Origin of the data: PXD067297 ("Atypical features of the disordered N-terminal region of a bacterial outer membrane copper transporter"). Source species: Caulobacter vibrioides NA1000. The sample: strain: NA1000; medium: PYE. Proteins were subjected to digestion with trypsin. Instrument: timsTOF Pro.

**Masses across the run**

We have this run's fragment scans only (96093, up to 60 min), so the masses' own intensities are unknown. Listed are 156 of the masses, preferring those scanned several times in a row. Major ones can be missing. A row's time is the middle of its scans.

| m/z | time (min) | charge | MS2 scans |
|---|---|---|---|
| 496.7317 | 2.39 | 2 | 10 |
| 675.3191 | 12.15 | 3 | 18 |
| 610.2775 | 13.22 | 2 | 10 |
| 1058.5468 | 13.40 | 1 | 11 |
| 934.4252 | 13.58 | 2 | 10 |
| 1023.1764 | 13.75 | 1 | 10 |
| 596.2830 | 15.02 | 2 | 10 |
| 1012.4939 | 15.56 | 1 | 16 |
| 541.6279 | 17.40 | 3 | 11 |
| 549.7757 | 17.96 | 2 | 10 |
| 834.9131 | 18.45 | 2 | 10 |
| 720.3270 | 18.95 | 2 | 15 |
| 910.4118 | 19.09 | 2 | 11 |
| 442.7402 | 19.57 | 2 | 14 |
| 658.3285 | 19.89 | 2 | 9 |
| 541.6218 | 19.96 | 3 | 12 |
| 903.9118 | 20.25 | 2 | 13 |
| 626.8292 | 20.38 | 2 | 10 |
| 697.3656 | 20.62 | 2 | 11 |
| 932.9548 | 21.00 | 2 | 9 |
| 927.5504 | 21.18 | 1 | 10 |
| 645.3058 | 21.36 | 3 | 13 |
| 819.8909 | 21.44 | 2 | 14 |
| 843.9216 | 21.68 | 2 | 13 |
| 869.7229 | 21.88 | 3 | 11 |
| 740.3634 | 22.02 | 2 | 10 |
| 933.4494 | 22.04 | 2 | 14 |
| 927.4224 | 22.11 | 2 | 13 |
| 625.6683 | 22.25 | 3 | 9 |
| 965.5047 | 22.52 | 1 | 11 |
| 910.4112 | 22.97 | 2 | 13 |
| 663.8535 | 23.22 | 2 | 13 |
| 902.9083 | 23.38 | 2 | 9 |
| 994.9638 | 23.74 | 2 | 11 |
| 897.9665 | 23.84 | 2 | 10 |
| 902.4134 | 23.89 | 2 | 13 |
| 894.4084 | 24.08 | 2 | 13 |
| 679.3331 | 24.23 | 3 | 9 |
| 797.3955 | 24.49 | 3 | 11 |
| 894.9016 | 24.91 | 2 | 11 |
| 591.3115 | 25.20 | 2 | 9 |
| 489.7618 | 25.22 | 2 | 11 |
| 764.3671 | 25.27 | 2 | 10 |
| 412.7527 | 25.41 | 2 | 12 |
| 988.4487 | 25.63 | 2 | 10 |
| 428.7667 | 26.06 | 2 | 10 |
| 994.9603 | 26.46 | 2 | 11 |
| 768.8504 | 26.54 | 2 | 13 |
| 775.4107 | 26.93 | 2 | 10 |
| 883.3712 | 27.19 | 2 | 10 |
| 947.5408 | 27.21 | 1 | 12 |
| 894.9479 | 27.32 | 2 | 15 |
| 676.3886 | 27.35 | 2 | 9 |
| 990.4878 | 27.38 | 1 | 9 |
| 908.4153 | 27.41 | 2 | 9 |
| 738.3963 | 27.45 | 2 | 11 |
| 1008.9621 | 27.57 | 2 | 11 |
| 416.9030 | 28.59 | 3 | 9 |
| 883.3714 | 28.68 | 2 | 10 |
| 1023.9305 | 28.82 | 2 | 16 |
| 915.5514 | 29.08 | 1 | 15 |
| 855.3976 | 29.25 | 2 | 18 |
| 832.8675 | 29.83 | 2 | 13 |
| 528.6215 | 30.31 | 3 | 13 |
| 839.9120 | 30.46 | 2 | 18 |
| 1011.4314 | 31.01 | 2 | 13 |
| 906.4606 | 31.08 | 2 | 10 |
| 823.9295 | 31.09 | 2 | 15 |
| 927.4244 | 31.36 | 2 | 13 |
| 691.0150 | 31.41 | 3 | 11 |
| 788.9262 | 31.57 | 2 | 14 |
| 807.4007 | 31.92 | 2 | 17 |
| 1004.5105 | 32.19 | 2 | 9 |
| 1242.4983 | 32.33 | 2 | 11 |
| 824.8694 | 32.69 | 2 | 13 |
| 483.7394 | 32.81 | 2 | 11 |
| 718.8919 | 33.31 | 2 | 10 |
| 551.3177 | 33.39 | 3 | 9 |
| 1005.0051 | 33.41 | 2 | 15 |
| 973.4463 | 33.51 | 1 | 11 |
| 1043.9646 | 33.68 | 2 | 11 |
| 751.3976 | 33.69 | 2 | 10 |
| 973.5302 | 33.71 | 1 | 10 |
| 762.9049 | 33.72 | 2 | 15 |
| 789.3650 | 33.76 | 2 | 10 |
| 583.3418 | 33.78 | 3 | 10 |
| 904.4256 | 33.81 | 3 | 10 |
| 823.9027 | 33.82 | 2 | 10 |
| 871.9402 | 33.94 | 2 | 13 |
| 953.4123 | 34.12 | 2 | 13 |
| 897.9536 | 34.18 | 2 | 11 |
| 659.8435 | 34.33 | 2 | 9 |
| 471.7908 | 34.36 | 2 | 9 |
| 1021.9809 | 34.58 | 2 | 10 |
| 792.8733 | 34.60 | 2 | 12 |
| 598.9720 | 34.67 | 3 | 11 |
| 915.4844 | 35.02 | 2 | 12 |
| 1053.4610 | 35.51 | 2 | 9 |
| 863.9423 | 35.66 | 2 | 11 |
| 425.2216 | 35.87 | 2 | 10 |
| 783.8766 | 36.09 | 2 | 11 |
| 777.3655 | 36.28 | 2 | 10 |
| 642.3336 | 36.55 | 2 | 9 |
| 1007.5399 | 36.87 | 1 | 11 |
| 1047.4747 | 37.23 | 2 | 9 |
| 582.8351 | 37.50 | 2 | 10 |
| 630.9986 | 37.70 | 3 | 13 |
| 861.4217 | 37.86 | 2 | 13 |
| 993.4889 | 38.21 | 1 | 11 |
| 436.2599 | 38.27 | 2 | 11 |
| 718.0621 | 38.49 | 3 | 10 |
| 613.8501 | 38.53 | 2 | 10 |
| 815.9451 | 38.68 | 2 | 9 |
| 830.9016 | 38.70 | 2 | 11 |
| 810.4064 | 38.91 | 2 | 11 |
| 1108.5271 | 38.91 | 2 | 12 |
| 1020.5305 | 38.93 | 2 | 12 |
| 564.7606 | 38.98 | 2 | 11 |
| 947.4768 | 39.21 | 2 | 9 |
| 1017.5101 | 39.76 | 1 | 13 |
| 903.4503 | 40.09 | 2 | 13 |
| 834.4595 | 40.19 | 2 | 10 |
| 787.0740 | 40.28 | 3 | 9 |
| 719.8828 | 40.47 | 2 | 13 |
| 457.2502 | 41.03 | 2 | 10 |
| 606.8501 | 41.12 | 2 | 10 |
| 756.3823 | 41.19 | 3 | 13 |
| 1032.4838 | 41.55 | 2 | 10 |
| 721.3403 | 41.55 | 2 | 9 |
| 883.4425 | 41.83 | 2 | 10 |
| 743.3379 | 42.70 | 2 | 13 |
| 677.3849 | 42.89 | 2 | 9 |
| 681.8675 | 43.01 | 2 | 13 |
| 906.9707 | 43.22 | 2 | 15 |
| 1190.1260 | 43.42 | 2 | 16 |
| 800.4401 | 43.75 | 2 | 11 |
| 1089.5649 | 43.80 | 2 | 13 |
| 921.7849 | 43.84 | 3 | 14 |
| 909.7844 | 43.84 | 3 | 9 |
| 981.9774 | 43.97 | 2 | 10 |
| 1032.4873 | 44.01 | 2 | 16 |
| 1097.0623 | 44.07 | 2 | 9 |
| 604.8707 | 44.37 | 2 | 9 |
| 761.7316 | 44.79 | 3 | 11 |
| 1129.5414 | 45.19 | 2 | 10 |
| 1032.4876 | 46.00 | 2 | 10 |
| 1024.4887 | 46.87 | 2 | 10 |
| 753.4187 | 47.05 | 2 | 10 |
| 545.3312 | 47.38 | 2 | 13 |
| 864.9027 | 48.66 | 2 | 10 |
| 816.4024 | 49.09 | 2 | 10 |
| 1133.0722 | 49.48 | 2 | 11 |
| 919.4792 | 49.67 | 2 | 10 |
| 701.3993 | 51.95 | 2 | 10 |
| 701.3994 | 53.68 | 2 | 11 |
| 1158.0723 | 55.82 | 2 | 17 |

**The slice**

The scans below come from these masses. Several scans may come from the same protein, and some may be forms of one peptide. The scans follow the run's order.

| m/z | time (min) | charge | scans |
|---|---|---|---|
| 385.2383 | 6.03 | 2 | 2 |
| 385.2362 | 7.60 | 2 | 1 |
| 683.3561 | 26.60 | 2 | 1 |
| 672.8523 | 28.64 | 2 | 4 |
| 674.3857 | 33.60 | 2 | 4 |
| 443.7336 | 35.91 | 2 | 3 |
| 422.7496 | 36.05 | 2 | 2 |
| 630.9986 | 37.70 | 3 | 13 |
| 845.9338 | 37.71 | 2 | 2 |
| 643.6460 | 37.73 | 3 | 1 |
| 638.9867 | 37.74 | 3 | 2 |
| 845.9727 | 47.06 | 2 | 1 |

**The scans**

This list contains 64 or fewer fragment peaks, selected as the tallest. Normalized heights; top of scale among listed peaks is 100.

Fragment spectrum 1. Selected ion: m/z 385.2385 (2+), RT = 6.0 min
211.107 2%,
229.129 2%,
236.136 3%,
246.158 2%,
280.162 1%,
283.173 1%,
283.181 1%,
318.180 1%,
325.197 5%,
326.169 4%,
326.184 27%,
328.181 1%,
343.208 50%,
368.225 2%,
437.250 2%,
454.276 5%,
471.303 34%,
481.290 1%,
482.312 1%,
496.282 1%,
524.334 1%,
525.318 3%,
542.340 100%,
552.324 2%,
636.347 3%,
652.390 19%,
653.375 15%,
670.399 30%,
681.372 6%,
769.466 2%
Assignments: {"y2": 246.158, "y3": 343.208, "y4": 471.303, "y5": 542.340, "y6": 670.399, "y2-NH3": 229.129, "y3-H2O": 325.197, "y3-NH3": 326.184, "y4-NH3": 454.276, "y5-NH3": 525.318, "y6-NH3": 653.375, "b2-NH3": 211.107, "precursor": 769.466}
Top hit: VQAKPAR
Certainty: near certain
Protein: DNA-binding protein HU (CCNA_02416, A0A0H3CAE3)

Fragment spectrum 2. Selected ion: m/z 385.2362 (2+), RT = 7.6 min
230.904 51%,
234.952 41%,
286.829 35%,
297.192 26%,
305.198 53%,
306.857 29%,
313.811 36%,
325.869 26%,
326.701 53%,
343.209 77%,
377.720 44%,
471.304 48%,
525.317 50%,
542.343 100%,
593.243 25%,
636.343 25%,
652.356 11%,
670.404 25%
The same precursor as scan 1, but 2 min later. Shared peaks include that scan's y3, y4, y5 and y6.
Assignments: {"y3": 343.209, "y4": 471.304, "y5": 542.343, "y6": 670.404, "y5-NH3": 525.317, "int. AKP": 297.192}
Top hit: VQAKPAR
Certainty: near certain
Protein: DNA-binding protein HU (CCNA_02416, A0A0H3CAE3)

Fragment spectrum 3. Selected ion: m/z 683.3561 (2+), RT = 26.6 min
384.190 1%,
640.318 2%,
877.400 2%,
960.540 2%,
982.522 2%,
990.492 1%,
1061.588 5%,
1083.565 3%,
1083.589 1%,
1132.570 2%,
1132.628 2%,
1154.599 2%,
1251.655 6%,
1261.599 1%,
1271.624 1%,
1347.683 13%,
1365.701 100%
Assignments: {"y6": 640.318, "y10": 982.522, "y11": 1083.565, "y12": 1154.599, "y13": 1251.655, "b4": 384.190, "b9": 877.400, "b10": 990.492, "b12": 1132.570, "precursor": 1365.701}
Top hit: NPATGATIEIAASK, carrying a sodium ion in place of a proton (+21.982 Da) at an undetermined site
Certainty: toss-up
Protein: DNA-binding protein HU (CCNA_02416, A0A0H3CAE3), if the peptide is right

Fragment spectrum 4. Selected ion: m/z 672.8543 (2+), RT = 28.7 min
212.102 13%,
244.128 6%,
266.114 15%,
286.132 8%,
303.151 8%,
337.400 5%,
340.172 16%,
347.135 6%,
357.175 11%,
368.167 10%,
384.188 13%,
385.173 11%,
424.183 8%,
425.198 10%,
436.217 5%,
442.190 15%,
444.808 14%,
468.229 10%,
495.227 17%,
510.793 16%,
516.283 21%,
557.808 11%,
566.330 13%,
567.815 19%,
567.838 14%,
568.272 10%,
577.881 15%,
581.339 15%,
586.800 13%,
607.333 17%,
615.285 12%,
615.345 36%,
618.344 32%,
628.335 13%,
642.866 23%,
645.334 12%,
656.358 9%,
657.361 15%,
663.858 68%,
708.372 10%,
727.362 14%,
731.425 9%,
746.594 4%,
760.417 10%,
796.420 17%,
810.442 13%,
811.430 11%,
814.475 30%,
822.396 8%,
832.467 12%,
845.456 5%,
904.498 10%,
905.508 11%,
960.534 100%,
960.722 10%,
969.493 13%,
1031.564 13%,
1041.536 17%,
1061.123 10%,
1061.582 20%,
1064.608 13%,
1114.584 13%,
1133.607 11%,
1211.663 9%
Assignments: {"y6": 618.344, "y7": 731.425, "y8": 832.467, "y10": 960.534, "y11": 1061.582, "y13^2": 615.345, "b4": 385.173, "b5": 442.190, "b8": 727.362, "b10": 969.493, "y8-H2O": 814.475, "y12-H2O^2": 557.808, "y13-H2O": 1211.663, "b3-H2O": 266.114, "b5-H2O": 424.183, "b6-H2O": 495.227, "a4": 357.175, "precursor-H2O^2": 663.858}
Top hit: N(+0.98)PATGATIEIAASK
Certainty: very likely
Protein: DNA-binding protein HU (CCNA_02416, A0A0H3CAE3)

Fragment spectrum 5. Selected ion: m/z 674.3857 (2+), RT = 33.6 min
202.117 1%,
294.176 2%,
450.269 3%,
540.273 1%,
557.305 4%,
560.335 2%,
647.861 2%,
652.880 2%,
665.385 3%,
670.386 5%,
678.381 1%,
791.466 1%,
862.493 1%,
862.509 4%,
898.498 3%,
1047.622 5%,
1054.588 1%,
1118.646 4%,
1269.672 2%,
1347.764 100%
Assignments: {"y2": 294.176, "y4": 450.269, "y6": 678.381, "y7": 791.466, "y8": 862.509, "y9": 1047.622, "y10": 1118.646, "b5": 557.305, "b6": 670.386, "b8": 898.498, "b10": 1054.588, "b5-NH3": 540.273, "a2": 202.117, "precursor-H2O^2": 665.385, "precursor": 1347.764}
Top hit: TQAK(+57.02)AIIDGVFK
Certainty: very likely
Protein: DNA-binding protein HU (CCNA_02416, A0A0H3CAE3)

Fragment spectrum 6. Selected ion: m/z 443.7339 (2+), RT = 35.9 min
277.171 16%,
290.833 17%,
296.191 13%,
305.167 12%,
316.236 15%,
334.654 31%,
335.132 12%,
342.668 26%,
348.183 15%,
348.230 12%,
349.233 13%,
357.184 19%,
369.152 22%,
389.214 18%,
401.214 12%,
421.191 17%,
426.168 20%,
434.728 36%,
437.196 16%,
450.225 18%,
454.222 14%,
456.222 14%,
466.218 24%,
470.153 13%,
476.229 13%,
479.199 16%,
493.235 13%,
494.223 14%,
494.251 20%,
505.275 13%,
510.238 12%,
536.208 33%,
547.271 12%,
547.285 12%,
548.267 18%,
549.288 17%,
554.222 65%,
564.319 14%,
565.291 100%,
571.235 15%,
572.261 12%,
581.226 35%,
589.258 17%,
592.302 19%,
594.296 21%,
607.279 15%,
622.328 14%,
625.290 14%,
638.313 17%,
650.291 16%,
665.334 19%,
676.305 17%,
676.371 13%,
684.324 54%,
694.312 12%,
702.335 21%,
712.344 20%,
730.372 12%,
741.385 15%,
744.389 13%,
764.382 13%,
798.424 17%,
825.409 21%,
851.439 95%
Assignments: {"y5": 589.258, "y6": 702.335, "b4": 437.196, "b5": 494.223, "y5-H2O": 571.235, "y6-H2O": 684.324, "y6-H2O^2": 342.668, "precursor-H2O^2": 434.728}
Top hit: AIIDGVFK plus an aluminium ion in place of three protons (+23.958 Da), site not determined
Certainty: toss-up
Protein: DNA-binding protein HU (CCNA_02416, A0A0H3CAE3), if the peptide is right

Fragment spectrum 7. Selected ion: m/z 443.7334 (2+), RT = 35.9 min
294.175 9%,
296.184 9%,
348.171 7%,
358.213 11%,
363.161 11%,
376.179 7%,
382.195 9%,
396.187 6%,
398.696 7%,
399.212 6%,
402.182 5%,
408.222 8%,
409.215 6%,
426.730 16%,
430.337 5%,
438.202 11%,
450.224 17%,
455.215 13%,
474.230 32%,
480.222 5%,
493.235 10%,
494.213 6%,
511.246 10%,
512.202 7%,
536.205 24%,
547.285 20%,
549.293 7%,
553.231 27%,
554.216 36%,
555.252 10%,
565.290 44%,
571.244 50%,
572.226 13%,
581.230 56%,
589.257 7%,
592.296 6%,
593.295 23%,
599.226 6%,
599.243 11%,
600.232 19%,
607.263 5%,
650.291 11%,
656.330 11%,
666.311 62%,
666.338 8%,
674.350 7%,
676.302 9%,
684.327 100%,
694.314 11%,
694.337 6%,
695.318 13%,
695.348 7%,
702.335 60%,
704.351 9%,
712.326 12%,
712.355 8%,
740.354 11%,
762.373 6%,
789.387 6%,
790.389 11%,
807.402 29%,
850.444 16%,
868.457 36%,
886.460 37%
Assignments: {"y5": 589.257, "y6": 702.335, "y7^2": 408.222, "b5": 494.213, "b6": 593.295, "b7": 740.354, "y5-H2O": 571.244, "y5-NH3": 572.226, "y6-H2O": 684.327, "y7-H2O^2": 399.212, "a6": 565.290, "a7": 712.355, "precursor": 886.460}
Top hit: AIIDGVFK + an aluminium ion in place of three protons (+23.958 Da) (site open)
Certainty: very likely
Protein: DNA-binding protein HU (CCNA_02416, A0A0H3CAE3)

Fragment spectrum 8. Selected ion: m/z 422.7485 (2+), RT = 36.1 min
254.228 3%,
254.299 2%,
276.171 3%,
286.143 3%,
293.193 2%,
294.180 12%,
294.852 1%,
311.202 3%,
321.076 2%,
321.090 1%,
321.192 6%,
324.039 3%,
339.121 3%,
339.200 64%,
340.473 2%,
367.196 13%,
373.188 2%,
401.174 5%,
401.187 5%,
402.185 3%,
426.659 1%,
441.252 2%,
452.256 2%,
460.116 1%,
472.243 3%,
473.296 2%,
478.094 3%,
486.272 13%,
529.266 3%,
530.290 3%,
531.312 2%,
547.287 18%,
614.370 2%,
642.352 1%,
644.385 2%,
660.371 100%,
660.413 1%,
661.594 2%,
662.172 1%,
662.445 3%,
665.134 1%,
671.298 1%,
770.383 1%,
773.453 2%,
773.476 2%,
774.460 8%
Assignments: {"y2": 294.180, "y5": 547.287, "y6": 660.371, "y7": 773.453, "b5": 452.256, "y2-H2O": 276.171, "y6-H2O": 642.352, "int. ID(-18.01)GV": 367.196}
Top hit: AIID(-18.01)GVFK
Certainty: very likely
Protein: DNA-binding protein HU (CCNA_02416, A0A0H3CAE3)

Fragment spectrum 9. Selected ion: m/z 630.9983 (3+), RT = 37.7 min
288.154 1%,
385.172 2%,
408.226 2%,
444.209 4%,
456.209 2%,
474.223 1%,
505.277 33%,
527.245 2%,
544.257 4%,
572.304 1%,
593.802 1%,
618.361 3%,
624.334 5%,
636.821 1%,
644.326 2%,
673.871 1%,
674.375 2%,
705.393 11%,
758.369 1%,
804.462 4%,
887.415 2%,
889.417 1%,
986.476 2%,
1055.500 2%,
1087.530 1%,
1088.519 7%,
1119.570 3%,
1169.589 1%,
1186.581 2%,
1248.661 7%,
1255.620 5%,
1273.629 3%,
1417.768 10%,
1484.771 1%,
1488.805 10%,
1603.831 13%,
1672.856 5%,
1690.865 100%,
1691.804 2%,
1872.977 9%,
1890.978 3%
Assignments: {"y4": 408.226, "y5": 505.277, "y6": 618.361, "y7": 705.393, "y8": 804.462, "y11": 1119.570, "y12^2": 624.334, "y13^2": 673.871, "y14": 1417.768, "y15": 1488.805, "y16": 1603.831, "y17": 1690.865, "b3": 288.154, "b5": 474.223, "b7": 644.326, "b11": 1087.530, "b12^2": 593.802, "b13": 1273.629, "y17-H2O": 1672.856, "b4-H2O": 385.172, "b5-H2O": 456.209, "b6-H2O": 527.245, "b13-H2O": 1255.620, "precursor": 1890.978, "int. KGEE": 444.209, "y13^2 M+1": 674.375}
Top hit: SISDAAVKGEEVSIPGFGK
Certainty: near certain
Protein: DNA-binding protein HU (CCNA_02416, A0A0H3CAE3)

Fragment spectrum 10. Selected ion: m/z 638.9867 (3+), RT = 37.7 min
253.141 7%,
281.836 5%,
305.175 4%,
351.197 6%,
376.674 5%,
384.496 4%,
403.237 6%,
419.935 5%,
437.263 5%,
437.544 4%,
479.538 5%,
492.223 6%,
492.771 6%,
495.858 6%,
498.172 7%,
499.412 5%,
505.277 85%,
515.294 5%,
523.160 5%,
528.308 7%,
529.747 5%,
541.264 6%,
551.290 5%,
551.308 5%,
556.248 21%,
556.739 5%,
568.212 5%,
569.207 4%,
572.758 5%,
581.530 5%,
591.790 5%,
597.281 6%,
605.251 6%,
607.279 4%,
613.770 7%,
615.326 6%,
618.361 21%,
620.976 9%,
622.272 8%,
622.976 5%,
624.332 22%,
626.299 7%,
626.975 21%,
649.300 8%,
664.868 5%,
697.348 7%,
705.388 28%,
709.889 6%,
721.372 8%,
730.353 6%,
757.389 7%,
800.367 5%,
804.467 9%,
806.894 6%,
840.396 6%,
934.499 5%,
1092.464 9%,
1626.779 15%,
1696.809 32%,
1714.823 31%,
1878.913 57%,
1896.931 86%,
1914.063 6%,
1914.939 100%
Against scan 9, this peptide measures about 23.97 Da heavier. The peaks in common include scan 9's y5, y6, y7, y8 and y12^2. Moved by the same mass: that scan's y17 to 1714.823.
Assignments: {"y3": 351.197, "y5": 505.277, "y5^2": 253.141, "y6": 618.361, "y7": 705.388, "y8": 804.467, "y12^2": 624.332, "y17": 1714.823, "b5": 498.172, "b6": 569.207, "b11^2": 556.248, "b13^2": 649.300, "y11-H2O^2": 551.290, "y12-H2O^2": 615.326, "y13-H2O^2": 664.868, "y17-H2O": 1696.809, "precursor": 1914.939}
Top hit: SISDAAVKGEEVSIPGFGK plus an aluminium ion in place of three protons (+23.958 Da), site not determined
Certainty: very likely
Protein: DNA-binding protein HU (CCNA_02416, A0A0H3CAE3)

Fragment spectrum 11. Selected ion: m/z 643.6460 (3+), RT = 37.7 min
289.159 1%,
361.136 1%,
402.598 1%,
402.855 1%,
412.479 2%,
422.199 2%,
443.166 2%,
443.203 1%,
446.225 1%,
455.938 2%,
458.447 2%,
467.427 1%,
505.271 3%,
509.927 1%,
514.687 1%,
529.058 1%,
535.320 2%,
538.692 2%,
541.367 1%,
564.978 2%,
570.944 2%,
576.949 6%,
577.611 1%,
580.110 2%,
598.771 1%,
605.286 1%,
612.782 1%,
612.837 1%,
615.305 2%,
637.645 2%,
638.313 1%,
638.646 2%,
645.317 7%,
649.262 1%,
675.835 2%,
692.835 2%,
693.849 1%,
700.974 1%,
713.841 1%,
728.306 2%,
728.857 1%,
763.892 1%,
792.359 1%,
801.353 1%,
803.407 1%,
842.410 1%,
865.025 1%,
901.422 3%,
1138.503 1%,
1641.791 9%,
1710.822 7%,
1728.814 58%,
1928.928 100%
Assignments: {"y5": 505.271, "y13^2": 692.835, "y15^2": 763.892, "y16": 1641.791, "y17": 1728.814, "y17^3": 576.949, "b12^2": 612.782, "y17-H2O": 1710.822, "precursor-H2O^3": 637.645, "precursor": 1928.928}
Top hit: SISDAAVKGEEVSIPGFGK, carrying a calcium ion in place of two protons (+37.947 Da) at an undetermined site
Certainty: long shot
Lower-ranked matches: YKGYGASANIGYDFGFAK (long shot)
Another sequence also explains some of the peaks.
Protein: DNA-binding protein HU (CCNA_02416, A0A0H3CAE3), if the peptide is right

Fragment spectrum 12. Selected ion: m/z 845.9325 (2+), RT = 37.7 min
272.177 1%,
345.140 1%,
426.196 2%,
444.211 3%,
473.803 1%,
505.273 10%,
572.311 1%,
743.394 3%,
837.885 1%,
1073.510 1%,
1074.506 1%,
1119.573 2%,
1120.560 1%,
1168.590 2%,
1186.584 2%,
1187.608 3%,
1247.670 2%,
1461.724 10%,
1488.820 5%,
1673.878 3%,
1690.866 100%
Relative to scan 9, the neutral mass is about 200.12 Da lighter. Shared peaks include that scan's y5, y11 and y15. Shifted by that mass: scan 9's b7 to 444.211 (b5 here), b13 to 1073.510 (b11 here).
Assignments: {"y5": 505.273, "y11": 1119.573, "y12": 1247.670, "y15": 1488.820, "b4": 345.140, "b5": 444.211, "b6": 572.311, "b11": 1073.510, "b12": 1186.584, "b5-H2O": 426.196, "b12-H2O": 1168.590, "precursor": 1690.866, "b11 M+1": 1074.506}
Top hit: SDAAVKGEEVSIPGFGK
Certainty: very likely
Protein: DNA-binding protein HU (CCNA_02416, A0A0H3CAE3)

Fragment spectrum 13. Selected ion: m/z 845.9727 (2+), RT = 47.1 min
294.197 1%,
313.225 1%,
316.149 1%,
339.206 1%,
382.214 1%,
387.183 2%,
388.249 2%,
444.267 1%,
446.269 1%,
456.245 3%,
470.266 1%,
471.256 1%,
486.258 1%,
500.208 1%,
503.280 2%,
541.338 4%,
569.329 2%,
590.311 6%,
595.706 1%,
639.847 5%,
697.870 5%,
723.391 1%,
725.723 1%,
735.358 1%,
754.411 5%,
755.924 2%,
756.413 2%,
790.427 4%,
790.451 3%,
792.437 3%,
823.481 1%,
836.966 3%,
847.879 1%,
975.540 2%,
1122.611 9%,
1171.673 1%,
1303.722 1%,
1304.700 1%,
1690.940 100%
Assignments: {"y4": 388.249, "y5": 503.280, "y6": 590.311, "y8": 790.427, "y9": 975.540, "y10": 1122.611, "y12^2": 639.847, "b5": 470.266, "b6": 569.329, "b14^2": 723.391, "y5-NH3": 486.258, "precursor-H2O^2": 836.966, "precursor": 1690.940}
Top hit: AIIDGVFK(+57.02)SISDAAVK
Certainty: very likely
Protein: DNA-binding protein HU (CCNA_02416, A0A0H3CAE3)

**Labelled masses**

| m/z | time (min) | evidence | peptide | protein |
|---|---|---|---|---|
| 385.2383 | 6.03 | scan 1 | VQAKPAR | DNA-binding protein HU (A0A0H3CAE3) |
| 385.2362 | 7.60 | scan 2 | VQAKPAR | DNA-binding protein HU (A0A0H3CAE3) |
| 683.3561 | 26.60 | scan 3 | NPATGATIEIAASK plus a sodium ion in place of a proton (+21.982 Da), site not determined (only a guess) | DNA-binding protein HU (A0A0H3CAE3), if the peptide is right |
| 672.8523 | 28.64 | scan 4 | N(+0.98)PATGATIEIAASK | DNA-binding protein HU (A0A0H3CAE3) |
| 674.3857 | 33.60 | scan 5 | TQAK(+57.02)AIIDGVFK | DNA-binding protein HU (A0A0H3CAE3) |
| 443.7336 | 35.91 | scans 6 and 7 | AIIDGVFK with an aluminium ion in place of three protons (+23.958 Da); the site is not settled | DNA-binding protein HU (A0A0H3CAE3) |
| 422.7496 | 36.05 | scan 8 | AIID(-18.01)GVFK | DNA-binding protein HU (A0A0H3CAE3) |
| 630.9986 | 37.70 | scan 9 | SISDAAVKGEEVSIPGFGK | DNA-binding protein HU (A0A0H3CAE3) |
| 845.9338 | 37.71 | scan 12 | SDAAVKGEEVSIPGFGK | DNA-binding protein HU (A0A0H3CAE3) |
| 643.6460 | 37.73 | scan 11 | SISDAAVKGEEVSIPGFGK plus a calcium ion in place of two protons (+37.947 Da), site not determined (only a guess) | DNA-binding protein HU (A0A0H3CAE3), if the peptide is right |
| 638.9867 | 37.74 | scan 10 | SISDAAVKGEEVSIPGFGK with an aluminium ion in place of three protons (+23.958 Da) (unlocalised) | DNA-binding protein HU (A0A0H3CAE3) |
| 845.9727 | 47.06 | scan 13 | AIIDGVFK(+57.02)SISDAAVK | DNA-binding protein HU (A0A0H3CAE3) |

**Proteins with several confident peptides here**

- Scans 1, 2, 4, 5, 7, 8, 9, 10, 12 and 13: 7 peptides of DNA-binding protein HU (CCNA_02416, A0A0H3CAE3). These scans cover residues 20-50, 53-59 and 63-76 of its 92 residues. Scans 3, 6 and 11 may belong here too.